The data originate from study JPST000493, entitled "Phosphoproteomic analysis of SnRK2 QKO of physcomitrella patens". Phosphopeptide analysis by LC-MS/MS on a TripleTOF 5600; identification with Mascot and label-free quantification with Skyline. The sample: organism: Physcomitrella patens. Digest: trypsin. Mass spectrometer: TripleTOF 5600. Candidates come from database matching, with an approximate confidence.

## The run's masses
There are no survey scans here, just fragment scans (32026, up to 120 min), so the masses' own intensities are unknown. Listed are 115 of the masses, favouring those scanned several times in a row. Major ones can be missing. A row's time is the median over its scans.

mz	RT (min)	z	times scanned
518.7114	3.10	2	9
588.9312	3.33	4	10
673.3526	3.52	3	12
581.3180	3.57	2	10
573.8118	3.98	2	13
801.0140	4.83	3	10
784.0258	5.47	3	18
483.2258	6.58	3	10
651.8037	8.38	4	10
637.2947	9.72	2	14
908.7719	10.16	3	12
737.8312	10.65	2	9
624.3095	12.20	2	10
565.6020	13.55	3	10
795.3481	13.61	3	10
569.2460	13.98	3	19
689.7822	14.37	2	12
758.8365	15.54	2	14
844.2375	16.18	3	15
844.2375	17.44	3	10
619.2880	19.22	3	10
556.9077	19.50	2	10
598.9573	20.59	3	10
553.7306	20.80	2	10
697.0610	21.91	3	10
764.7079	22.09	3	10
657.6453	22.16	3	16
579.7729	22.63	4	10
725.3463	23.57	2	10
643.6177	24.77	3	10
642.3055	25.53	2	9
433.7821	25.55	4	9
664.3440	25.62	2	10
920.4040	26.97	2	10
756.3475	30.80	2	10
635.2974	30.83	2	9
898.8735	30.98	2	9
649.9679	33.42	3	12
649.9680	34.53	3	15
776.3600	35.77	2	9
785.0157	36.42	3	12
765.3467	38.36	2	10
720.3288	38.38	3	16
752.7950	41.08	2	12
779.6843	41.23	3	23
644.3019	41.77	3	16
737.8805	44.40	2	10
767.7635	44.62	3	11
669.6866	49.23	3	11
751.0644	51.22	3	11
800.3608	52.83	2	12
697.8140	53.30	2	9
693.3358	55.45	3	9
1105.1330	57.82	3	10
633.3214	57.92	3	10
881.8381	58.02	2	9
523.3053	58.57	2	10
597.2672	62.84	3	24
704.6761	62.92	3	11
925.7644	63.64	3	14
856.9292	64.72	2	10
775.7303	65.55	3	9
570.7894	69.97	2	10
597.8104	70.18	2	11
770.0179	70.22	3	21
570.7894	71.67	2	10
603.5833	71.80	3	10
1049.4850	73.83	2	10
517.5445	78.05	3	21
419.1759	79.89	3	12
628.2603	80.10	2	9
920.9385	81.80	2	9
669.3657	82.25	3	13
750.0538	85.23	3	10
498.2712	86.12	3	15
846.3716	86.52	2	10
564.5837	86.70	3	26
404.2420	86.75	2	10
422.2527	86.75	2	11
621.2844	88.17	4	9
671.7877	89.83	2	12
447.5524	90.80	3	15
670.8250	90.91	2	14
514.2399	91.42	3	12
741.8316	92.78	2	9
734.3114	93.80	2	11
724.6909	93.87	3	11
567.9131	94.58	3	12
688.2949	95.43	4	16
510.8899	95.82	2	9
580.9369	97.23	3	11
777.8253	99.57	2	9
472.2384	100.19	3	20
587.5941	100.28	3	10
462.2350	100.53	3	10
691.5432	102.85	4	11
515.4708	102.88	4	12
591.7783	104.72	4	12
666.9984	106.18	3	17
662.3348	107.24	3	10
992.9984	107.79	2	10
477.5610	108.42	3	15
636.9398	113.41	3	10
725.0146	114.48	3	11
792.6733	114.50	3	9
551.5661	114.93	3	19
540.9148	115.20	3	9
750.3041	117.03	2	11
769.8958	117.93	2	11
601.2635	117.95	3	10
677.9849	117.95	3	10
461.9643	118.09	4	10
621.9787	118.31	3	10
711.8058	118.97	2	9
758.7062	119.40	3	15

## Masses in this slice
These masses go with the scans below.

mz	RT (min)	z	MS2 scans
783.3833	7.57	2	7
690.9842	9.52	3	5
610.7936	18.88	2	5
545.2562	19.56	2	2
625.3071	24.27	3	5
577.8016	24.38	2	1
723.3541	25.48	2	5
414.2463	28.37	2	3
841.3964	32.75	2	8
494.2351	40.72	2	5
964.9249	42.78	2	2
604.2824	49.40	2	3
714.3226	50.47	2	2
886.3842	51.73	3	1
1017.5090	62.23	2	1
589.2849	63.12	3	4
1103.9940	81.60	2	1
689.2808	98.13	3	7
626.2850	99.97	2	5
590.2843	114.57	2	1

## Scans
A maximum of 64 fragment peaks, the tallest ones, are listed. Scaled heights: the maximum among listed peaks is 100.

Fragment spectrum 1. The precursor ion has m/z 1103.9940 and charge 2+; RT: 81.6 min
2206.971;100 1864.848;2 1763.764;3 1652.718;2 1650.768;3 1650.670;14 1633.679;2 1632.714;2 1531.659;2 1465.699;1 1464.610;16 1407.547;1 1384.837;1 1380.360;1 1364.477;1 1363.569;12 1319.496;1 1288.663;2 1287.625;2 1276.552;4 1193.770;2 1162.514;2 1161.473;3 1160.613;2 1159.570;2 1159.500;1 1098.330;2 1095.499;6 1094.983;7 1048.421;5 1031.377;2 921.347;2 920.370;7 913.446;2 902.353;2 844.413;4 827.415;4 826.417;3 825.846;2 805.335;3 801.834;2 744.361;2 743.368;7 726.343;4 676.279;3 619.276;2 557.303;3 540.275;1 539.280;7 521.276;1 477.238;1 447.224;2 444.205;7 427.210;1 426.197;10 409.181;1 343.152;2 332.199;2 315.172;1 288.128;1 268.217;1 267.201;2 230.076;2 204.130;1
Suggested sequence: DNLTLWTSDLQDEGGDDQGK
Match probability: 0.99
Marked peaks:
2206.971;100(precursor) 1864.848;2(y17) 1763.764;3(y16) 1652.718;2(?) 1650.768;3(?) 1650.670;14(y15) 1633.679;2(y15-17) 1632.714;2(?) 1531.659;2(?) 1465.699;1(?) 1464.610;16(y14) 1407.547;1(?) 1384.837;1(?) 1380.360;1(?) 1364.477;1(?) 1363.569;12(y13) 1319.496;1(?) 1288.663;2(?) 1287.625;2(b11) 1276.552;4(y12) 1193.770;2(?) 1162.514;2(?) 1161.473;3(?) 1160.613;2(?) 1159.570;2(b10) 1159.500;1(?) 1098.330;2(?) 1095.499;6(?) 1094.983;7(precursor-18(2+)) 1048.421;5(y10) 1031.377;2(y10-17) 921.347;2(?) 920.370;7(y9) 913.446;2(b8-18) 902.353;2(y9-18) 844.413;4(b7) 827.415;4(?) 826.417;3(b7-18) 825.846;2(y15(2+)) 805.335;3(y8) 801.834;2(?) 744.361;2(?) 743.368;7(b6) 726.343;4(b6-17) 676.279;3(y7) 619.276;2(y6) 557.303;3(b5) 540.275;1(b5-17) 539.280;7(b5-18) 521.276;1(?) 477.238;1(?) 447.224;2(y4) 444.205;7(b4) 427.210;1(?) 426.197;10(b4-18) 409.181;1(?) 343.152;2(?) 332.199;2(y3) 315.172;1(a3) 288.128;1(?) 268.217;1(?) 267.201;2(?) 230.076;2(b2) 204.130;1(y2)

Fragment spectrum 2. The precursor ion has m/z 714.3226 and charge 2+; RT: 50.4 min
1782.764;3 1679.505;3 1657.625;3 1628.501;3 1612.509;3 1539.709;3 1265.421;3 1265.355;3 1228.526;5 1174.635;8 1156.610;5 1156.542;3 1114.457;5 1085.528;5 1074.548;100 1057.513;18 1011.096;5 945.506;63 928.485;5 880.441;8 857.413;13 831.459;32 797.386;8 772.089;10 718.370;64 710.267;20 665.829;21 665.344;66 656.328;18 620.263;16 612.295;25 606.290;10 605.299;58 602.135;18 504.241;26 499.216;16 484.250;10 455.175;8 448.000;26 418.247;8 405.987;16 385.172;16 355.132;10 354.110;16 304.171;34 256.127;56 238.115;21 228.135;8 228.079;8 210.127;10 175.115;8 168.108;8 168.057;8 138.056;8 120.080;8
Suggested sequence: S(+79.97)SVENLLTAEER
Match probability: 0.65
Other possibilities: SS(+79.97)VENLLTAEER 0.35
The doubt is over which residue is modified.
Marked peaks under the best match:
1782.764;3(?) 1679.505;3(?) 1657.625;3(?) 1628.501;3(?) 1612.509;3(?) 1539.709;3(?) 1265.421;3(?) 1265.355;3(?) 1228.526;5(?) 1174.635;8(?) 1156.610;5(?) 1156.542;3(?) 1114.457;5(?) 1085.528;5(?) 1074.548;100(y9) 1057.513;18(y9-17) 1011.096;5(?) 945.506;63(y8) 928.485;5(y8-17) 880.441;8(?) 857.413;13(?) 831.459;32(y7) 797.386;8(?) 772.089;10(?) 718.370;64(y6) 710.267;20(b6) 665.829;21(?) 665.344;66(precursor-98(2+)) 656.328;18(?) 620.263;16(?) 612.295;25(b6-98) 606.290;10(?) 605.299;58(y5) 602.135;18(?) 504.241;26(y4) 499.216;16(b5-98) 484.250;10(?) 455.175;8(?) 448.000;26(?) 418.247;8(?) 405.987;16(?) 385.172;16(b4-98) 355.132;10(?) 354.110;16(b3) 304.171;34(?) 256.127;56(b3-98) 238.115;21(?) 228.135;8(internal NL) 228.079;8(?) 210.127;10(?) 175.115;8(?) 168.108;8(?) 168.057;8(?) 138.056;8(?) 120.080;8(?)

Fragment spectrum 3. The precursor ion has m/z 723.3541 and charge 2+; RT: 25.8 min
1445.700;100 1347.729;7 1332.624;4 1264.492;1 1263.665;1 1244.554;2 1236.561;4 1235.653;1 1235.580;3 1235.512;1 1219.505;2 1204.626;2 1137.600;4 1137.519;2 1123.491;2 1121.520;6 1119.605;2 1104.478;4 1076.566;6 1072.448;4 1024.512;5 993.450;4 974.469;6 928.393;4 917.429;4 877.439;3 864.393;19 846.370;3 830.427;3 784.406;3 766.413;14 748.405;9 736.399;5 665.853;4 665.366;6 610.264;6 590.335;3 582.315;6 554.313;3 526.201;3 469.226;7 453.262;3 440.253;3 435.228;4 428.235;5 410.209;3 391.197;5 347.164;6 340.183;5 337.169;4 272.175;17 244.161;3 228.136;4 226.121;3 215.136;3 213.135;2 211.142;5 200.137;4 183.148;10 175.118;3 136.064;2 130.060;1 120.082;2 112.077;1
Suggested sequence: IPLEEPQLSS(+79.97)PR
Match probability: 0.85
Other possibilities: IPLEEPQLS(+79.97)SPR 0.10
The doubt is over which residue is modified.
Marked peaks under the best match:
1445.700;100(precursor) 1347.729;7(?) 1332.624;4(y11) 1264.492;1(?) 1263.665;1(?) 1244.554;2(?) 1236.561;4(?) 1235.653;1(?) 1235.580;3(y10) 1235.512;1(?) 1219.505;2(?) 1204.626;2(?) 1137.600;4(y10-98) 1137.519;2(?) 1123.491;2(?) 1121.520;6(?) 1119.605;2(?) 1104.478;4(y9-18) 1076.566;6(b10-98) 1072.448;4(?) 1024.512;5(y9-98) 993.450;4(y8) 974.469;6(?) 928.393;4(?) 917.429;4(?) 877.439;3(?) 864.393;19(y7) 846.370;3(?) 830.427;3(?) 784.406;3(?) 766.413;14(y7-98) 748.405;9(?) 736.399;5(?) 665.853;4(?) 665.366;6(?) 610.264;6(?) 590.335;3(?) 582.315;6(b5) 554.313;3(?) 526.201;3(y4) 469.226;7(internal PLEE) 453.262;3(b4) 440.253;3(?) 435.228;4(?) 428.235;5(?) 410.209;3(?) 391.197;5(?) 347.164;6(?) 340.183;5(?) 337.169;4(?) 272.175;17(y2) 244.161;3(?) 228.136;4(?) 226.121;3(?) 215.136;3(?) 213.135;2(?) 211.142;5(b2) 200.137;4(?) 183.148;10(a2) 175.118;3(y1) 136.064;2(?) 130.060;1(?) 120.082;2(?) 112.077;1(?)

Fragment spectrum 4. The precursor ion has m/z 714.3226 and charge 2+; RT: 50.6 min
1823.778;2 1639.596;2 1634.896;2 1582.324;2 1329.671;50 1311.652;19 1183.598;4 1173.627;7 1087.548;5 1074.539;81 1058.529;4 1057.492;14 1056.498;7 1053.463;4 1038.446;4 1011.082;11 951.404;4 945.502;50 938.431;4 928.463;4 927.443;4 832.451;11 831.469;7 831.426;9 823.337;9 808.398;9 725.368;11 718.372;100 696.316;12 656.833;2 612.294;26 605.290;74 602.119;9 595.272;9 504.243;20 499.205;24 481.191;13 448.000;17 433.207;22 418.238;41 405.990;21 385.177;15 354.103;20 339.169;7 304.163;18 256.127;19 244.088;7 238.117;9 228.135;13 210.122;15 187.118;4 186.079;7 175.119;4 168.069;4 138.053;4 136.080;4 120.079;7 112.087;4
Suggested sequence: S(+79.97)SVENLLTAEER
Match probability: 0.65
Other possibilities: SS(+79.97)VENLLTAEER 0.35
The doubt is over which residue is modified.
Marked peaks under the best match:
1823.778;2(?) 1639.596;2(?) 1634.896;2(?) 1582.324;2(?) 1329.671;50(?) 1311.652;19(?) 1183.598;4(?) 1173.627;7(y10) 1087.548;5(?) 1074.539;81(y9) 1058.529;4(?) 1057.492;14(?) 1056.498;7(?) 1053.463;4(?) 1038.446;4(?) 1011.082;11(?) 951.404;4(?) 945.502;50(y8) 938.431;4(?) 928.463;4(y8-17) 927.443;4(?) 832.451;11(?) 831.469;7(y7) 831.426;9(?) 823.337;9(?) 808.398;9(?) 725.368;11(?) 718.372;100(y6) 696.316;12(?) 656.833;2(?) 612.294;26(b6-98) 605.290;74(y5) 602.119;9(?) 595.272;9(?) 504.243;20(y4) 499.205;24(b5-98) 481.191;13(?) 448.000;17(?) 433.207;22(y3) 418.238;41(?) 405.990;21(?) 385.177;15(b4-98) 354.103;20(b3) 339.169;7(?) 304.163;18(y2) 256.127;19(b3-98) 244.088;7(?) 238.117;9(?) 228.135;13(internal NL) 210.122;15(?) 187.118;4(?) 186.079;7(?) 175.119;4(y1) 168.069;4(?) 138.053;4(?) 136.080;4(?) 120.079;7(?) 112.087;4(imm. R-17)

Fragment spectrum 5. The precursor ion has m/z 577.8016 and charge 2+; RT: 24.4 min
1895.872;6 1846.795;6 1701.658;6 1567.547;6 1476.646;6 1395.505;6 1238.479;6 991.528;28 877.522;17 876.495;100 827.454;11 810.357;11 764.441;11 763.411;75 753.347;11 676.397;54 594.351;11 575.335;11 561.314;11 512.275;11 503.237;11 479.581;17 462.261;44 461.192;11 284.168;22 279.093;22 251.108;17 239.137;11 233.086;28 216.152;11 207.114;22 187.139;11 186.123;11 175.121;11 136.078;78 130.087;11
Suggested sequence: YDLSTIEVSK
Match probability: 0.99
Marked peaks:
1895.872;6(?) 1846.795;6(?) 1701.658;6(?) 1567.547;6(?) 1476.646;6(?) 1395.505;6(?) 1238.479;6(?) 991.528;28(y9) 877.522;17(?) 876.495;100(y8) 827.454;11(?) 810.357;11(?) 764.441;11(?) 763.411;75(y7) 753.347;11(?) 676.397;54(y6) 594.351;11(?) 575.335;11(y5) 561.314;11(?) 512.275;11(?) 503.237;11(?) 479.581;17(?) 462.261;44(y4) 461.192;11(b4-18) 284.168;22(?) 279.093;22(b2) 251.108;17(?) 239.137;11(?) 233.086;28(?) 216.152;11(?) 207.114;22(?) 187.139;11(?) 186.123;11(?) 175.121;11(?) 136.078;78(imm. Y) 130.087;11(y1-17)

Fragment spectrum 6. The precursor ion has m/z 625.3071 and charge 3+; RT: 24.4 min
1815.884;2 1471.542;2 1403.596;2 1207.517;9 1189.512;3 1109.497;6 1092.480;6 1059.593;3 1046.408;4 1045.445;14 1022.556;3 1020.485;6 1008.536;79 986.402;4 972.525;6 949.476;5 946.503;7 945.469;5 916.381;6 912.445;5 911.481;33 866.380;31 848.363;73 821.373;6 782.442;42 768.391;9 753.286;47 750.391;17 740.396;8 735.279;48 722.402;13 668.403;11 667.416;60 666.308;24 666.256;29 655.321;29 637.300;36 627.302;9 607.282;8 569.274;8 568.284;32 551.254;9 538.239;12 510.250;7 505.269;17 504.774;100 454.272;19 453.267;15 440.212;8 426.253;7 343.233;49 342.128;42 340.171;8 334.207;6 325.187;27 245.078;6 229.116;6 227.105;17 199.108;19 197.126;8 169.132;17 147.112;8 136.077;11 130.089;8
Suggested sequence: RNS(+79.97)IDSLPEDPVQPVK
Match probability: 0.99
Marked peaks:
1815.884;2(?) 1471.542;2(?) 1403.596;2(b12) 1207.517;9(b10) 1189.512;3(?) 1109.497;6(?) 1092.480;6(b9) 1059.593;3(?) 1046.408;4(?) 1045.445;14(?) 1022.556;3(?) 1020.485;6(?) 1008.536;79(y9) 986.402;4(?) 972.525;6(?) 949.476;5(?) 946.503;7(?) 945.469;5(?) 916.381;6(?) 912.445;5(?) 911.481;33(y8) 866.380;31(b7) 848.363;73(b7-18) 821.373;6(?) 782.442;42(y7) 768.391;9(b7-98) 753.286;47(b6) 750.391;17(?) 740.396;8(?) 735.279;48(b6-18) 722.402;13(?) 668.403;11(?) 667.416;60(y6) 666.308;24(internal PEDPVQ) 666.256;29(b5) 655.321;29(b6-98) 637.300;36(?) 627.302;9(?) 607.282;8(?) 569.274;8(?) 568.284;32(b5-98) 551.254;9(?) 538.239;12(?) 510.250;7(?) 505.269;17(?) 504.774;100(y9(2+)) 454.272;19(y4-17) 453.267;15(?) 440.212;8(internal DPVQ) 426.253;7(?) 343.233;49(y3) 342.128;42(internal PED) 340.171;8(b3-98) 334.207;6(y6(2+)) 325.187;27(internal PVQ) 245.078;6(internal ED) 229.116;6(internal ID) 227.105;17(?) 199.108;19(?) 197.126;8(internal PV) 169.132;17(internal PV-28) 147.112;8(y1) 136.077;11(b2(2+)) 130.089;8(?)

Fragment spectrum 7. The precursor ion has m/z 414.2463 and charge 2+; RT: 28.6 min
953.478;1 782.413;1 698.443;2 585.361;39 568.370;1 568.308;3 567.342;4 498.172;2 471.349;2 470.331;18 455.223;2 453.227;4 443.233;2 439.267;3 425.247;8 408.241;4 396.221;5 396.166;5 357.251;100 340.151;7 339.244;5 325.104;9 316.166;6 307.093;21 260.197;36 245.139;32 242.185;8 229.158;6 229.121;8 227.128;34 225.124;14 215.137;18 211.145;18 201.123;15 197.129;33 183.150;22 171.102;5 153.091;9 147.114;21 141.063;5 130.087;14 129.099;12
Suggested sequence: ELDLPLK
Match probability: 0.98
Marked peaks:
953.478;1(?) 782.413;1(?) 698.443;2(y6) 585.361;39(y5) 568.370;1(?) 568.308;3(b5) 567.342;4(y5-18) 498.172;2(?) 471.349;2(?) 470.331;18(y4) 455.223;2(?) 453.227;4(b4-18) 443.233;2(?) 439.267;3(?) 425.247;8(?) 408.241;4(?) 396.221;5(?) 396.166;5(?) 357.251;100(y3) 340.151;7(b3-18) 339.244;5(?) 325.104;9(?) 316.166;6(?) 307.093;21(?) 260.197;36(y2) 245.139;32(?) 242.185;8(y2-18) 229.158;6(?) 229.121;8(?) 227.128;34(?) 225.124;14(b2-18) 215.137;18(a2) 211.145;18(internal LP) 201.123;15(?) 197.129;33(?) 183.150;22(internal LP-28) 171.102;5(?) 153.091;9(?) 147.114;21(y1) 141.063;5(?) 130.087;14(y1-17) 129.099;12(?)

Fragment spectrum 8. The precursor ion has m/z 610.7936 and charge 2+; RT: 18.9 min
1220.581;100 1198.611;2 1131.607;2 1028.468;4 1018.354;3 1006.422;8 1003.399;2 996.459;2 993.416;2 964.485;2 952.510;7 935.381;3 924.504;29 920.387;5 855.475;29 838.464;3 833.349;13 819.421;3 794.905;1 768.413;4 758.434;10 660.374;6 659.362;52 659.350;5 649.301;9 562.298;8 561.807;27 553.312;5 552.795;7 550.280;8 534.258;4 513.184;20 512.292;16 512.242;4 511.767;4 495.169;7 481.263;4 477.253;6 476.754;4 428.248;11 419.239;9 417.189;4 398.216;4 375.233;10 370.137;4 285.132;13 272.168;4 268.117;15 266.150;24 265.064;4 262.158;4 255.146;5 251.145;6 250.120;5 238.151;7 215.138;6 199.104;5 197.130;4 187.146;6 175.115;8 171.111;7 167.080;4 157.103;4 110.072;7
Suggested sequence: TPS(+79.97)PVFHLSR
Match probability: 0.95
Marked peaks:
1220.581;100(precursor) 1198.611;2(?) 1131.607;2(?) 1028.468;4(b9-18) 1018.354;3(?) 1006.422;8(?) 1003.399;2(?) 996.459;2(?) 993.416;2(?) 964.485;2(?) 952.510;7(?) 935.381;3(?) 924.504;29(y8-98) 920.387;5(?) 855.475;29(y7) 838.464;3(y7-17) 833.349;13(?) 819.421;3(?) 794.905;1(?) 768.413;4(?) 758.434;10(y6) 660.374;6(?) 659.362;52(y5) 659.350;5(?) 649.301;9(?) 562.298;8(?) 561.807;27(precursor-98(2+)) 553.312;5(?) 552.795;7(?) 550.280;8(?) 534.258;4(?) 513.184;20(?) 512.292;16(y4) 512.242;4(?) 511.767;4(?) 495.169;7(?) 481.263;4(?) 477.253;6(?) 476.754;4(?) 428.248;11(y7(2+)) 419.239;9(y7-18(2+)) 417.189;4(?) 398.216;4(internal FHL) 375.233;10(y3) 370.137;4(?) 285.132;13(?) 272.168;4(?) 268.117;15(?) 266.150;24(?) 265.064;4(?) 262.158;4(?) 255.146;5(?) 251.145;6(?) 250.120;5(?) 238.151;7(?) 215.138;6(?) 199.104;5(b2) 197.130;4(?) 187.146;6(?) 175.115;8(?) 171.111;7(a2) 167.080;4(?) 157.103;4(?) 110.072;7(imm. H)

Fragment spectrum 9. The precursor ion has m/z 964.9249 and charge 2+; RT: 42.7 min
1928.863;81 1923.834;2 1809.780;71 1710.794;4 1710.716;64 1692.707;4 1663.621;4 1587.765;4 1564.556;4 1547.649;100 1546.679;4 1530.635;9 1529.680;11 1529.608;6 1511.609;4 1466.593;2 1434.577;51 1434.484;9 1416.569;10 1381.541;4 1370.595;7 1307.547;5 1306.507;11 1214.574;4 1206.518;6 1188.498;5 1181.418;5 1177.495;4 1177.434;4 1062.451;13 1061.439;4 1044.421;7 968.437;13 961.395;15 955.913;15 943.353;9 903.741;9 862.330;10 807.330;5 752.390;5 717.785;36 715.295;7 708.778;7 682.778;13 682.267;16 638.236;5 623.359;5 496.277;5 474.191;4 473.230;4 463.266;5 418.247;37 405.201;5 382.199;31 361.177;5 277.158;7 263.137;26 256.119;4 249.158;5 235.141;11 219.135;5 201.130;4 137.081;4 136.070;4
Suggested sequence: GTGPDSAEM(+15.99)VTDEGAIYVT
Match probability: 0.99
Marked peaks:
1928.863;81(precursor) 1923.834;2(?) 1809.780;71(b18) 1710.794;4(?) 1710.716;64(b17) 1692.707;4(b17-18) 1663.621;4(?) 1587.765;4(?) 1564.556;4(?) 1547.649;100(b16) 1546.679;4(?) 1530.635;9(?) 1529.680;11(b16-18) 1529.608;6(?) 1511.609;4(?) 1466.593;2(?) 1434.577;51(b15) 1434.484;9(?) 1416.569;10(b15-18) 1381.541;4(?) 1370.595;7(?) 1307.547;5(?) 1306.507;11(b13) 1214.574;4(y11) 1206.518;6(?) 1188.498;5(?) 1181.418;5(?) 1177.495;4(b12) 1177.434;4(?) 1062.451;13(b11) 1061.439;4(?) 1044.421;7(b11-18) 968.437;13(?) 961.395;15(b10) 955.913;15(precursor-18(2+)) 943.353;9(?) 903.741;9(?) 862.330;10(b9) 807.330;5(?) 752.390;5(y7) 717.785;36(?) 715.295;7(b8) 708.778;7(?) 682.778;13(?) 682.267;16(?) 638.236;5(?) 623.359;5(?) 496.277;5(?) 474.191;4(?) 473.230;4(?) 463.266;5(?) 418.247;37(?) 405.201;5(?) 382.199;31(y3) 361.177;5(?) 277.158;7(internal IY) 263.137;26(?) 256.119;4(?) 249.158;5(?) 235.141;11(?) 219.135;5(y2) 201.130;4(?) 137.081;4(?) 136.070;4(?)

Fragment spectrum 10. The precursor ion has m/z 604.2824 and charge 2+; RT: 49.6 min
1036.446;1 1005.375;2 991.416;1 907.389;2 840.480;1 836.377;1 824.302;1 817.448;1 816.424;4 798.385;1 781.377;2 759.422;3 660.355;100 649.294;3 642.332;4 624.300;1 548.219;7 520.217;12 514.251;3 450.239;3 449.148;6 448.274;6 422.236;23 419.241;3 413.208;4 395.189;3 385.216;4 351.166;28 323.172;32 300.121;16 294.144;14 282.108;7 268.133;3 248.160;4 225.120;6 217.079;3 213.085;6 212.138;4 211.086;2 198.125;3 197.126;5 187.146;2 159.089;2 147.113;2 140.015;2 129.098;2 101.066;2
Suggested sequence: (-17.03)-QIS(+79.97)GVPDSITK
Match probability: 0.99
Marked peaks:
1036.446;1(?) 1005.375;2(?) 991.416;1(?) 907.389;2(?) 840.480;1(?) 836.377;1(?) 824.302;1(?) 817.448;1(?) 816.424;4(?) 798.385;1(?) 781.377;2(?) 759.422;3(y7) 660.355;100(y6) 649.294;3(?) 642.332;4(?) 624.300;1(?) 548.219;7(b5) 520.217;12(a5) 514.251;3(internal PDSIT) 450.239;3(b5-98) 449.148;6(b4) 448.274;6(y4) 422.236;23(?) 419.241;3(?) 413.208;4(?) 395.189;3(?) 385.216;4(?) 351.166;28(b4-98) 323.172;32(?) 300.121;16(internal PDS) 294.144;14(b3-98) 282.108;7(internal PDS-18) 268.133;3(?) 248.160;4(y2) 225.120;6(b2) 217.079;3(?) 213.085;6(internal PD) 212.138;4(?) 211.086;2(?) 198.125;3(?) 197.126;5(a2) 187.146;2(?) 159.089;2(?) 147.113;2(y1) 140.015;2(?) 129.098;2(?) 101.066;2(?)

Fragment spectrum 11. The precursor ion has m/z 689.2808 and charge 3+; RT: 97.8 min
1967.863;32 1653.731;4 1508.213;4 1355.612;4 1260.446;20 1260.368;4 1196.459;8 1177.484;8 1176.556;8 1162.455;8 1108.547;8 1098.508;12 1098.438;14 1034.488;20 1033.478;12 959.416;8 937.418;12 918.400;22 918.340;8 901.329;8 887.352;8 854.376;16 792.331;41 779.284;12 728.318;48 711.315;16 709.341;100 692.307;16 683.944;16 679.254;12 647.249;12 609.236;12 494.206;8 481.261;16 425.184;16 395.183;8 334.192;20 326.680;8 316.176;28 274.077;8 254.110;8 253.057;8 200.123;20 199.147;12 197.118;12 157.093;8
Suggested sequence: HPVFNGGPPM(+15.99)GS(+79.97)PSNGM(+15.99)DR
Match probability: 0.90
Marked peaks:
1967.863;32(?) 1653.731;4(?) 1508.213;4(?) 1355.612;4(?) 1260.446;20(y11) 1260.368;4(?) 1196.459;8(?) 1177.484;8(?) 1176.556;8(?) 1162.455;8(y11-98) 1108.547;8(?) 1098.508;12(?) 1098.438;14(?) 1034.488;20(?) 1033.478;12(b10-17) 959.416;8(?) 937.418;12(?) 918.400;22(?) 918.340;8(?) 901.329;8(?) 887.352;8(?) 854.376;16(?) 792.331;41(y7) 779.284;12(?) 728.318;48(?) 711.315;16(?) 709.341;100(b7) 692.307;16(b7-17) 683.944;16(?) 679.254;12(y12(2+)) 647.249;12(y12-64(2+)) 609.236;12(?) 494.206;8(y4) 481.261;16(b4) 425.184;16(?) 395.183;8(b8-17(2+)) 334.192;20(b3) 326.680;8(?) 316.176;28(b3-18) 274.077;8(?) 254.110;8(?) 253.057;8(?) 200.123;20(?) 199.147;12(?) 197.118;12(?) 157.093;8(?)

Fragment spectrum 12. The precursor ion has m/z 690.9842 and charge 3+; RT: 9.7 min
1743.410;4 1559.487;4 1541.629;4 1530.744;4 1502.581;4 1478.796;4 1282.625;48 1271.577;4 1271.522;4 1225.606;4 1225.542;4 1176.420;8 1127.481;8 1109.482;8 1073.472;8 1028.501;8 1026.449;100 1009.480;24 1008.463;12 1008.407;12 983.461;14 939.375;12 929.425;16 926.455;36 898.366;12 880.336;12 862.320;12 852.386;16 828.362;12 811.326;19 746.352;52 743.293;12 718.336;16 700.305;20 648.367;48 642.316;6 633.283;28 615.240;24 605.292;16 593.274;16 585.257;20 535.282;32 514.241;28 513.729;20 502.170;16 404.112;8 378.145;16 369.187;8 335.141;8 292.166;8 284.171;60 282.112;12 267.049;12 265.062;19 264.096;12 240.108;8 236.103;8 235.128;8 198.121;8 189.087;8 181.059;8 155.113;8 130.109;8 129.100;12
Suggested sequence: IPS(+79.97)PSALPTTPTQDDADHK
Match probability: 0.85
Other possibilities: IPSPS(+79.97)ALPTTPTQDDADHK 0.05
The doubt is over which residue is modified.
Marked peaks under the best match:
1743.410;4(?) 1559.487;4(?) 1541.629;4(?) 1530.744;4(?) 1502.581;4(?) 1478.796;4(?) 1282.625;48(?) 1271.577;4(?) 1271.522;4(?) 1225.606;4(b12-18) 1225.542;4(?) 1176.420;8(?) 1127.481;8(y10) 1109.482;8(y10-18) 1073.472;8(?) 1028.501;8(?) 1026.449;100(y9) 1009.480;24(?) 1008.463;12(?) 1008.407;12(?) 983.461;14(?) 939.375;12(?) 929.425;16(?) 926.455;36(b9-18) 898.366;12(?) 880.336;12(?) 862.320;12(?) 852.386;16(?) 828.362;12(y7) 811.326;19(y7-17) 746.352;52(b7) 743.293;12(?) 718.336;16(?) 700.305;20(?) 648.367;48(b7-98) 642.316;6(?) 633.283;28(?) 615.240;24(?) 605.292;16(?) 593.274;16(?) 585.257;20(y5) 535.282;32(b6-98) 514.241;28(?) 513.729;20(y9(2+)) 502.170;16(?) 404.112;8(?) 378.145;16(b3) 369.187;8(?) 335.141;8(?) 292.166;8(?) 284.171;60(y2) 282.112;12(?) 267.049;12(?) 265.062;19(?) 264.096;12(?) 240.108;8(?) 236.103;8(?) 235.128;8(?) 198.121;8(?) 189.087;8(?) 181.059;8(?) 155.113;8(?) 130.109;8(?) 129.100;12(?)

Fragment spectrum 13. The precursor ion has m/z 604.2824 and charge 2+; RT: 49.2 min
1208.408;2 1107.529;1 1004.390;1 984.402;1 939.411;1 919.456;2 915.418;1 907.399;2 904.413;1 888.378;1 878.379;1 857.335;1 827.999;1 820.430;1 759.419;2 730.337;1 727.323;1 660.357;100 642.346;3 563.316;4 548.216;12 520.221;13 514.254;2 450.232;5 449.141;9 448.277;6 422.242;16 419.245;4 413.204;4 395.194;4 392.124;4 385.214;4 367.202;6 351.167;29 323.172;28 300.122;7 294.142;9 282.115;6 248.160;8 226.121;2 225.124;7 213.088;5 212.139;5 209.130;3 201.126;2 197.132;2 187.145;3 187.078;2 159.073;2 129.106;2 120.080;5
Same precursor as scan 10 and at about the same time. Shared peaks include that scan's b2, b4, b5, y2, y4, y6 and y7.
Suggested sequence: (-17.03)-QIS(+79.97)GVPDSITK
Match probability: 0.99
Marked peaks:
1208.408;2(?) 1107.529;1(?) 1004.390;1(?) 984.402;1(?) 939.411;1(?) 919.456;2(?) 915.418;1(?) 907.399;2(?) 904.413;1(?) 888.378;1(?) 878.379;1(?) 857.335;1(?) 827.999;1(?) 820.430;1(?) 759.419;2(y7) 730.337;1(?) 727.323;1(?) 660.357;100(y6) 642.346;3(y6-18) 563.316;4(?) 548.216;12(b5) 520.221;13(a5) 514.254;2(internal PDSIT) 450.232;5(b5-98) 449.141;9(b4) 448.277;6(y4) 422.242;16(?) 419.245;4(?) 413.204;4(internal PDSI) 395.194;4(?) 392.124;4(b3) 385.214;4(?) 367.202;6(?) 351.167;29(b4-98) 323.172;28(?) 300.122;7(internal PDS) 294.142;9(b3-98) 282.115;6(?) 248.160;8(y2) 226.121;2(?) 225.124;7(b2) 213.088;5(internal PD) 212.139;5(?) 209.130;3(?) 201.126;2(?) 197.132;2(a2) 187.145;3(?) 187.078;2(?) 159.073;2(?) 129.106;2(?) 120.080;5(?)

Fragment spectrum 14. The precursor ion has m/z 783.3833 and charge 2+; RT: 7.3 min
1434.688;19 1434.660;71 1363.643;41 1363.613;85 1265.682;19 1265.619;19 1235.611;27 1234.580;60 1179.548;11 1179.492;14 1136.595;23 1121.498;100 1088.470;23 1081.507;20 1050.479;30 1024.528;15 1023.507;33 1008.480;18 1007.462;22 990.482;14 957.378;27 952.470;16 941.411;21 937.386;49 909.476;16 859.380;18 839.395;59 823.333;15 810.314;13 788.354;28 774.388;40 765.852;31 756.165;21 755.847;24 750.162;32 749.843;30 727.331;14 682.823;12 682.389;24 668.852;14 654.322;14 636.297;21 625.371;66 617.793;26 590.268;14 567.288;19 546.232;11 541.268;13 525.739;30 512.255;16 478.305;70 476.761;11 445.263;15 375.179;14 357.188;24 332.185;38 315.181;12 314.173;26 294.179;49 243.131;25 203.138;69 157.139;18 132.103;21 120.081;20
Suggested sequence: LAPPVFGS(+79.97)SANLEAL
Match probability: 0.55
Other possibilities: LAPPVFGSS(+79.97)ANLEAL 0.45
The doubt is over which residue is modified.
Marked peaks under the best match:
1434.688;19(?) 1434.660;71(b14) 1363.643;41(b13) 1363.613;85(?) 1265.682;19(?) 1265.619;19(?) 1235.611;27(?) 1234.580;60(b12) 1179.548;11(?) 1179.492;14(?) 1136.595;23(b12-98) 1121.498;100(b11) 1088.470;23(y10) 1081.507;20(?) 1050.479;30(?) 1024.528;15(?) 1023.507;33(b11-98) 1008.480;18(?) 1007.462;22(b10) 990.482;14(y10-98) 957.378;27(?) 952.470;16(?) 941.411;21(y9) 937.386;49(?) 909.476;16(b10-98) 859.380;18(?) 839.395;59(?) 823.333;15(?) 810.314;13(?) 788.354;28(?) 774.388;40(precursor-18(2+)) 765.852;31(?) 756.165;21(?) 755.847;24(?) 750.162;32(?) 749.843;30(?) 727.331;14(?) 682.823;12(?) 682.389;24(b7) 668.852;14(?) 654.322;14(?) 636.297;21(?) 625.371;66(b6) 617.793;26(?) 590.268;14(?) 567.288;19(?) 546.232;11(?) 541.268;13(?) 525.739;30(?) 512.255;16(?) 478.305;70(b5) 476.761;11(?) 445.263;15(y4) 375.179;14(?) 357.188;24(?) 332.185;38(y3) 315.181;12(?) 314.173;26(y3-18) 294.179;49(internal PPV) 243.131;25(?) 203.138;69(y2) 157.139;18(?) 132.103;21(y1) 120.081;20(imm. F)

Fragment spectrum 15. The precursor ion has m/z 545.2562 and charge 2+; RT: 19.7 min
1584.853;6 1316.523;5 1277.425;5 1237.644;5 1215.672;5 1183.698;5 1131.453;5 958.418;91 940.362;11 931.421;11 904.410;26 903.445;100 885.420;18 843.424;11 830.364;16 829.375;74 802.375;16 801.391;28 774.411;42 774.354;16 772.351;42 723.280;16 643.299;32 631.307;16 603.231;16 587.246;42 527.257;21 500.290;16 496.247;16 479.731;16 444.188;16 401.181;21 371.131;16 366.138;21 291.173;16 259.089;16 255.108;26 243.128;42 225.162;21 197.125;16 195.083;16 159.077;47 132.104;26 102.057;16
Suggested sequence: DAEDRLEEL
Match probability: 0.99
Marked peaks:
1584.853;6(?) 1316.523;5(?) 1277.425;5(?) 1237.644;5(?) 1215.672;5(?) 1183.698;5(?) 1131.453;5(?) 958.418;91(b8) 940.362;11(?) 931.421;11(?) 904.410;26(?) 903.445;100(y7) 885.420;18(?) 843.424;11(?) 830.364;16(?) 829.375;74(b7) 802.375;16(?) 801.391;28(?) 774.411;42(y6) 774.354;16(?) 772.351;42(?) 723.280;16(?) 643.299;32(?) 631.307;16(?) 603.231;16(?) 587.246;42(b5) 527.257;21(?) 500.290;16(?) 496.247;16(?) 479.731;16(?) 444.188;16(?) 401.181;21(internal EDR) 371.131;16(?) 366.138;21(?) 291.173;16(?) 259.089;16(?) 255.108;26(?) 243.128;42(?) 225.162;21(?) 197.125;16(?) 195.083;16(?) 159.077;47(a2) 132.104;26(y1) 102.057;16(imm. E)

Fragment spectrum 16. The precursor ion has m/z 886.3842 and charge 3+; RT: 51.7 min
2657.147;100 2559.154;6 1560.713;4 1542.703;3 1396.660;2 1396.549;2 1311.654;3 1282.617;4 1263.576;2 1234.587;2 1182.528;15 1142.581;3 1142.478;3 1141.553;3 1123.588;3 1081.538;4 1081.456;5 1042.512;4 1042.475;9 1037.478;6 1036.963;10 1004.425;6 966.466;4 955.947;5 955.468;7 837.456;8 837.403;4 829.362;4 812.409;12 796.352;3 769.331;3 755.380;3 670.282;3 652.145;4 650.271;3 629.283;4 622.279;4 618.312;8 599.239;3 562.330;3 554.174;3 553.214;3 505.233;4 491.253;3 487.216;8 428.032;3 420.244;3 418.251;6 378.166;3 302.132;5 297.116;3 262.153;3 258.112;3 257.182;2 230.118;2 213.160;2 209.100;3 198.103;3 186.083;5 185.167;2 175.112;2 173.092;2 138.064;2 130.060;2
Suggested sequence: TAEGQYGLS(+79.97)EDDGLVTEGHLGDASR
Match probability: 0.99
Marked peaks:
2657.147;100(?) 2559.154;6(?) 1560.713;4(?) 1542.703;3(?) 1396.660;2(?) 1396.549;2(?) 1311.654;3(y13) 1282.617;4(?) 1263.576;2(?) 1234.587;2(?) 1182.528;15(?) 1142.581;3(?) 1142.478;3(?) 1141.553;3(y11) 1123.588;3(?) 1081.538;4(?) 1081.456;5(?) 1042.512;4(?) 1042.475;9(y10) 1037.478;6(?) 1036.963;10(y20-98(2+)) 1004.425;6(y19(2+)) 966.466;4(?) 955.947;5(?) 955.468;7(?) 837.456;8(?) 837.403;4(?) 829.362;4(?) 812.409;12(y8) 796.352;3(?) 769.331;3(?) 755.380;3(y7) 670.282;3(?) 652.145;4(?) 650.271;3(b6) 629.283;4(?) 622.279;4(a6) 618.312;8(y6) 599.239;3(?) 562.330;3(?) 554.174;3(?) 553.214;3(?) 505.233;4(y5) 491.253;3(?) 487.216;8(b5) 428.032;3(?) 420.244;3(?) 418.251;6(?) 378.166;3(?) 302.132;5(b3) 297.116;3(?) 262.153;3(y2) 258.112;3(?) 257.182;2(?) 230.118;2(?) 213.160;2(?) 209.100;3(?) 198.103;3(?) 186.083;5(?) 185.167;2(?) 175.112;2(?) 173.092;2(b2) 138.064;2(?) 130.060;2(?)

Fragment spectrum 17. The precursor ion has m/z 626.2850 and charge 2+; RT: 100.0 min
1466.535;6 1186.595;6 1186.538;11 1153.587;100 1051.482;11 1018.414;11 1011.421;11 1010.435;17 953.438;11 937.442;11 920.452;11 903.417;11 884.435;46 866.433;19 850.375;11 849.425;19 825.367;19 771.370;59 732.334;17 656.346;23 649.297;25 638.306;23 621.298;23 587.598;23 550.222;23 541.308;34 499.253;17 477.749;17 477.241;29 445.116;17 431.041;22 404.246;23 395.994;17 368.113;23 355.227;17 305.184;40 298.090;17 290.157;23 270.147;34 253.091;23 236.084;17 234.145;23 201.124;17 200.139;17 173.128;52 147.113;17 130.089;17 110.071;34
Suggested sequence: SLS(+79.97)LDDHVASK
Match probability: 0.98
Marked peaks:
1466.535;6(?) 1186.595;6(?) 1186.538;11(?) 1153.587;100(?) 1051.482;11(?) 1018.414;11(b9) 1011.421;11(?) 1010.435;17(?) 953.438;11(?) 937.442;11(?) 920.452;11(b9-98) 903.417;11(?) 884.435;46(y8) 866.433;19(y8-18) 850.375;11(?) 849.425;19(b8-98) 825.367;19(?) 771.370;59(y7) 732.334;17(?) 656.346;23(y6) 649.297;25(?) 638.306;23(?) 621.298;23(?) 587.598;23(?) 550.222;23(?) 541.308;34(y5) 499.253;17(?) 477.749;17(?) 477.241;29(y9-98(2+)) 445.116;17(?) 431.041;22(?) 404.246;23(y4) 395.994;17(?) 368.113;23(?) 355.227;17(?) 305.184;40(y3) 298.090;17(?) 290.157;23(?) 270.147;34(b3-98) 253.091;23(internal DH) 236.084;17(?) 234.145;23(y2) 201.124;17(b2) 200.139;17(?) 173.128;52(a2) 147.113;17(y1) 130.089;17(y1-17) 110.071;34(imm. H)

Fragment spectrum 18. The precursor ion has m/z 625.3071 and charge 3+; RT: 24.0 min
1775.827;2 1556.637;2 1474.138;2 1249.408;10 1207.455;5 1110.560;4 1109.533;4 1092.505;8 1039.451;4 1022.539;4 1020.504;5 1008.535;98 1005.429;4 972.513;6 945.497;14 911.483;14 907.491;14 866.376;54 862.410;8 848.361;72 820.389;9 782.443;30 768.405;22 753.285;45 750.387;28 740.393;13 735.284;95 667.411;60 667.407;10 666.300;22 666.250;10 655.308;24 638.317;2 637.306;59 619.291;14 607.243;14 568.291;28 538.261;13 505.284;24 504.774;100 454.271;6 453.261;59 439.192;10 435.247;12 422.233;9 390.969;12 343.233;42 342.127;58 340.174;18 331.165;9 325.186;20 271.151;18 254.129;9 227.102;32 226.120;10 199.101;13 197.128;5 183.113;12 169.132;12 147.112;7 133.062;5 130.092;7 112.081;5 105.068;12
Same precursor as scan 6 and at about the same time. The peaks in common include scan 6's b7, y1, y3, y6, y7, y8, y9 and y9(2+).
Suggested sequence: RNS(+79.97)IDSLPEDPVQPVK
Match probability: 0.99
Marked peaks:
1775.827;2(?) 1556.637;2(?) 1474.138;2(?) 1249.408;10(?) 1207.455;5(?) 1110.560;4(?) 1109.533;4(b10-98) 1092.505;8(?) 1039.451;4(?) 1022.539;4(?) 1020.504;5(?) 1008.535;98(y9) 1005.429;4(?) 972.513;6(?) 945.497;14(?) 911.483;14(y8) 907.491;14(?) 866.376;54(b7) 862.410;8(?) 848.361;72(b7-18) 820.389;9(?) 782.443;30(y7) 768.405;22(b7-98) 753.285;45(b6) 750.387;28(?) 740.393;13(?) 735.284;95(b6-18) 667.411;60(y6) 667.407;10(?) 666.300;22(?) 666.250;10(b5) 655.308;24(b6-98) 638.317;2(?) 637.306;59(?) 619.291;14(?) 607.243;14(?) 568.291;28(b5-98) 538.261;13(?) 505.284;24(?) 504.774;100(y9(2+)) 454.271;6(y4-17) 453.261;59(b4-98) 439.192;10(?) 435.247;12(?) 422.233;9(?) 390.969;12(?) 343.233;42(y3) 342.127;58(internal PED) 340.174;18(b3-98) 331.165;9(?) 325.186;20(internal PVQ) 271.151;18(b2) 254.129;9(?) 227.102;32(internal PE) 226.120;10(?) 199.101;13(?) 197.128;5(internal PV) 183.113;12(?) 169.132;12(internal PV-28) 147.112;7(y1) 133.062;5(?) 130.092;7(?) 112.081;5(?) 105.068;12(?)

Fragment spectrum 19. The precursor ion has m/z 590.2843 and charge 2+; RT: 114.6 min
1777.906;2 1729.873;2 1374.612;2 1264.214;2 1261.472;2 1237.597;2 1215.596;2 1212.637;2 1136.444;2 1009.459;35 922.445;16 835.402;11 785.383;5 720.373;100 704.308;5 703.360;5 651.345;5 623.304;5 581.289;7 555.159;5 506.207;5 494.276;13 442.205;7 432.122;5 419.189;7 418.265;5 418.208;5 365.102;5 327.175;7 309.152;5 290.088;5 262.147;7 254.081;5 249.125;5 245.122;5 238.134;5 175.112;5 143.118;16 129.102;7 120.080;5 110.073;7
Suggested sequence: GLSSDPETFAR
Match probability: 0.99
Marked peaks:
1777.906;2(?) 1729.873;2(?) 1374.612;2(?) 1264.214;2(?) 1261.472;2(?) 1237.597;2(?) 1215.596;2(?) 1212.637;2(?) 1136.444;2(?) 1009.459;35(y9) 922.445;16(y8) 835.402;11(y7) 785.383;5(?) 720.373;100(y6) 704.308;5(?) 703.360;5(y6-17) 651.345;5(?) 623.304;5(y5) 581.289;7(precursor-18(2+)) 555.159;5(?) 506.207;5(?) 494.276;13(y4) 442.205;7(b5-18) 432.122;5(?) 419.189;7(?) 418.265;5(?) 418.208;5(y7(2+)) 365.102;5(?) 327.175;7(b4-18) 309.152;5(?) 290.088;5(?) 262.147;7(?) 254.081;5(?) 249.125;5(internal TF) 245.122;5(?) 238.134;5(?) 175.112;5(?) 143.118;16(a2) 129.102;7(?) 120.080;5(imm. F) 110.073;7(?)

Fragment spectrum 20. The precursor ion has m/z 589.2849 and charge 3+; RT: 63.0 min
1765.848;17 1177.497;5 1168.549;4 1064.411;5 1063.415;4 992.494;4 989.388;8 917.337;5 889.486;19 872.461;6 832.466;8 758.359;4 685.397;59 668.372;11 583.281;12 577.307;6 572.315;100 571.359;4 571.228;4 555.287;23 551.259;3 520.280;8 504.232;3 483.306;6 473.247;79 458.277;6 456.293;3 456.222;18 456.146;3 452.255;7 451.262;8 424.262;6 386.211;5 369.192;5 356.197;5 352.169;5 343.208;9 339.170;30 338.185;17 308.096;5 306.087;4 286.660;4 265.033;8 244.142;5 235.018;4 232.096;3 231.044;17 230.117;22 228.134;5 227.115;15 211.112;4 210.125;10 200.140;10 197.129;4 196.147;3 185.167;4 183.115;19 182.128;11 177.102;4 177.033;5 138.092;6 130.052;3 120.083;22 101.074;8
Suggested sequence: QVQIC(+305.07)GFLVSRPN
Match probability: 0.90
Marked peaks:
1765.848;17(?) 1177.497;5(b8-17) 1168.549;4(?) 1064.411;5(b7-17) 1063.415;4(?) 992.494;4(?) 989.388;8(?) 917.337;5(b6-17) 889.486;19(y8) 872.461;6(y8-17) 832.466;8(y7) 758.359;4(?) 685.397;59(y6) 668.372;11(y6-17) 583.281;12(precursor-18(3+)) 577.307;6(?) 572.315;100(y5) 571.359;4(?) 571.228;4(?) 555.287;23(y5-17) 551.259;3(?) 520.280;8(?) 504.232;3(?) 483.306;6(?) 473.247;79(y4) 458.277;6(?) 456.293;3(internal LVSR) 456.222;18(y4-17) 456.146;3(?) 452.255;7(b4-17) 451.262;8(b4-18) 424.262;6(?) 386.211;5(y3) 369.192;5(y3-17) 356.197;5(b3) 352.169;5(?) 343.208;9(internal VSR) 339.170;30(b3-17) 338.185;17(b3-18) 308.096;5(?) 306.087;4(?) 286.660;4(y5(2+)) 265.033;8(?) 244.142;5(internal SR) 235.018;4(?) 232.096;3(?) 231.044;17(?) 230.117;22(y2) 228.134;5(b2) 227.115;15(?) 211.112;4(?) 210.125;10(b2-18) 200.140;10(a2) 197.129;4(?) 196.147;3(?) 185.167;4(?) 183.115;19(?) 182.128;11(?) 177.102;4(?) 177.033;5(?) 138.092;6(?) 130.052;3(?) 120.083;22(imm. F) 101.074;8(?)

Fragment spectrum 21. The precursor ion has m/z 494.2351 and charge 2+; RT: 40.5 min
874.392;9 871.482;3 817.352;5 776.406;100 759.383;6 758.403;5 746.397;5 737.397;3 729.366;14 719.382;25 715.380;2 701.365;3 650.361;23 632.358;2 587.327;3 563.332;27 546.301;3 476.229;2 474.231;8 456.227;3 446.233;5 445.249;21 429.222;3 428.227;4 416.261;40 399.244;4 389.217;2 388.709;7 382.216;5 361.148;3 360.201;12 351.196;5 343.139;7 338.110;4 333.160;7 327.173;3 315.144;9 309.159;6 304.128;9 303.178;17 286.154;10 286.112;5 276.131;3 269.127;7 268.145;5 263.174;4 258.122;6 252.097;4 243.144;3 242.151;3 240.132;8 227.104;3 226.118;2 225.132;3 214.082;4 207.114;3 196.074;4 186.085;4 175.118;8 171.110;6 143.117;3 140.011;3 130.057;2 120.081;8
Suggested sequence: LGS(+79.97)SFLQR
Match probability: 0.99
Marked peaks:
874.392;9(y7) 871.482;3(?) 817.352;5(y6) 776.406;100(y7-98) 759.383;6(?) 758.403;5(?) 746.397;5(?) 737.397;3(?) 729.366;14(?) 719.382;25(y6-98) 715.380;2(b7-98) 701.365;3(?) 650.361;23(y5) 632.358;2(y5-18) 587.327;3(b6-98) 563.332;27(y4) 546.301;3(y4-17) 476.229;2(?) 474.231;8(b5-98) 456.227;3(?) 446.233;5(?) 445.249;21(precursor-98(2+)) 429.222;3(?) 428.227;4(?) 416.261;40(y3) 399.244;4(?) 389.217;2(internal FLQ) 388.709;7(y7-98(2+)) 382.216;5(?) 361.148;3(?) 360.201;12(y6-98(2+)) 351.196;5(?) 343.139;7(?) 338.110;4(b3) 333.160;7(?) 327.173;3(?) 315.144;9(?) 309.159;6(?) 304.128;9(?) 303.178;17(y2) 286.154;10(y2-17) 286.112;5(?) 276.131;3(?) 269.127;7(?) 268.145;5(?) 263.174;4(?) 258.122;6(?) 252.097;4(?) 243.144;3(?) 242.151;3(internal LQ) 240.132;8(b3-98) 227.104;3(?) 226.118;2(?) 225.132;3(?) 214.082;4(?) 207.114;3(?) 196.074;4(?) 186.085;4(?) 175.118;8(y1) 171.110;6(b2) 143.117;3(a2) 140.011;3(?) 130.057;2(?) 120.081;8(imm. F)

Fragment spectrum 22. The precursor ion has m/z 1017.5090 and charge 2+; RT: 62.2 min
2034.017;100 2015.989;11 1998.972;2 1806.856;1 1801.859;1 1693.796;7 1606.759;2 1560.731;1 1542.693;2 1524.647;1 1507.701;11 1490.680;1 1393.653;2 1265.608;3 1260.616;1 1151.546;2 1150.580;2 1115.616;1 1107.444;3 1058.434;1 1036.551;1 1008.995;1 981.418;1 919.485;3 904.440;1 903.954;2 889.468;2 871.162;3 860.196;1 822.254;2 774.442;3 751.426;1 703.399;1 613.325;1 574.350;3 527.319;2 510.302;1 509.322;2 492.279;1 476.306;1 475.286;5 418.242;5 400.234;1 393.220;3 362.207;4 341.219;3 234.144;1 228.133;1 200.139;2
Suggested sequence: QVISVNQDNFDAEVLQSK
Match probability: 0.99
Marked peaks:
2034.017;100(precursor) 2015.989;11(?) 1998.972;2(?) 1806.856;1(y16) 1801.859;1(?) 1693.796;7(y15) 1606.759;2(y14) 1560.731;1(?) 1542.693;2(b14-17) 1524.647;1(?) 1507.701;11(y13) 1490.680;1(y13-17) 1393.653;2(y12) 1265.608;3(y11) 1260.616;1(?) 1151.546;2(?) 1150.580;2(y10) 1115.616;1(?) 1107.444;3(?) 1058.434;1(?) 1036.551;1(y9) 1008.995;1(precursor-17(2+)) 981.418;1(?) 919.485;3(?) 904.440;1(?) 903.954;2(y16(2+)) 889.468;2(y8) 871.162;3(?) 860.196;1(?) 822.254;2(?) 774.442;3(y7) 751.426;1(?) 703.399;1(y6) 613.325;1(?) 574.350;3(y5) 527.319;2(b5) 510.302;1(b5-17) 509.322;2(?) 492.279;1(?) 476.306;1(?) 475.286;5(y4) 418.242;5(?) 400.234;1(?) 393.220;3(?) 362.207;4(y3) 341.219;3(b3) 234.144;1(y2) 228.133;1(b2) 200.139;2(a2)

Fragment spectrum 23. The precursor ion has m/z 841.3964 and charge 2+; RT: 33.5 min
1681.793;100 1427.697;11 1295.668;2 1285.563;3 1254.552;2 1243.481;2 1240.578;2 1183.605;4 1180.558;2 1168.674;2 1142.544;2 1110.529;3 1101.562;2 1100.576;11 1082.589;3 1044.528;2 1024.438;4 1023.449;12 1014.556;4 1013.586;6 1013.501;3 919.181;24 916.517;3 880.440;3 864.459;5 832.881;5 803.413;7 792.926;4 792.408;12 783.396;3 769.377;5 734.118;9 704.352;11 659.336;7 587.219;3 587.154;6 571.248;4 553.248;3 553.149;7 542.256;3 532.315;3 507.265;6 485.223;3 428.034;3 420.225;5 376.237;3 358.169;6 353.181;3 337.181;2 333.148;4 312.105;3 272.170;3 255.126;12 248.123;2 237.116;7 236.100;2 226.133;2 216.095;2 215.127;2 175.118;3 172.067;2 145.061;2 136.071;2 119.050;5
Suggested sequence: GSPLM(+15.99)S(+79.97)PLVGDQSGIK
Match probability: 0.90
Marked peaks:
1681.793;100(precursor) 1427.697;11(?) 1295.668;2(?) 1285.563;3(?) 1254.552;2(?) 1243.481;2(?) 1240.578;2(?) 1183.605;4(?) 1180.558;2(y11) 1168.674;2(?) 1142.544;2(?) 1110.529;3(?) 1101.562;2(?) 1100.576;11(?) 1082.589;3(y11-98) 1044.528;2(?) 1024.438;4(?) 1023.449;12(?) 1014.556;4(?) 1013.586;6(?) 1013.501;3(?) 919.181;24(?) 916.517;3(y9) 880.440;3(?) 864.459;5(?) 832.881;5(precursor-17(2+)) 803.413;7(y8) 792.926;4(?) 792.408;12(precursor-98(2+)) 783.396;3(?) 769.377;5(y14(2+)) 734.118;9(?) 704.352;11(y7) 659.336;7(?) 587.219;3(?) 587.154;6(?) 571.248;4(b6-98) 553.248;3(?) 553.149;7(?) 542.256;3(?) 532.315;3(y5) 507.265;6(?) 485.223;3(?) 428.034;3(?) 420.225;5(?) 376.237;3(?) 358.169;6(?) 353.181;3(?) 337.181;2(b4-18) 333.148;4(?) 312.105;3(?) 272.170;3(?) 255.126;12(?) 248.123;2(?) 237.116;7(?) 236.100;2(?) 226.133;2(?) 216.095;2(?) 215.127;2(?) 175.118;3(?) 172.067;2(?) 145.061;2(b2) 136.071;2(?) 119.050;5(?)

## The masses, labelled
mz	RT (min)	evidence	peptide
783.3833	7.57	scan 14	LAPPVFGS(+79.97)SANLEAL (site uncertain)
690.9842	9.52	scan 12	IPS(+79.97)PSALPTTPTQDDADHK (site uncertain)
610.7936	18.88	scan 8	TPS(+79.97)PVFHLSR
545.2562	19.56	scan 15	DAEDRLEEL
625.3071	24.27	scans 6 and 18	RNS(+79.97)IDSLPEDPVQPVK
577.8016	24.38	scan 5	YDLSTIEVSK
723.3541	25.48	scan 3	IPLEEPQLSS(+79.97)PR (site uncertain)
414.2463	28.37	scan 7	ELDLPLK
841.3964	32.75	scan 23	GSPLM(+15.99)S(+79.97)PLVGDQSGIK
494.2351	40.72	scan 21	LGS(+79.97)SFLQR
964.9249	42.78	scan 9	GTGPDSAEM(+15.99)VTDEGAIYVT
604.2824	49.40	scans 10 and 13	(-17.03)-QIS(+79.97)GVPDSITK
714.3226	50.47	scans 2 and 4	S(+79.97)SVENLLTAEER (site uncertain)
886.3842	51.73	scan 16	TAEGQYGLS(+79.97)EDDGLVTEGHLGDASR
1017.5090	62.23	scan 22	QVISVNQDNFDAEVLQSK
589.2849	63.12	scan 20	QVQIC(+305.07)GFLVSRPN
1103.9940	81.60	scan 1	DNLTLWTSDLQDEGGDDQGK
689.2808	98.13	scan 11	HPVFNGGPPM(+15.99)GS(+79.97)PSNGM(+15.99)DR
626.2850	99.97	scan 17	SLS(+79.97)LDDHVASK
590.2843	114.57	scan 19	GLSSDPETFAR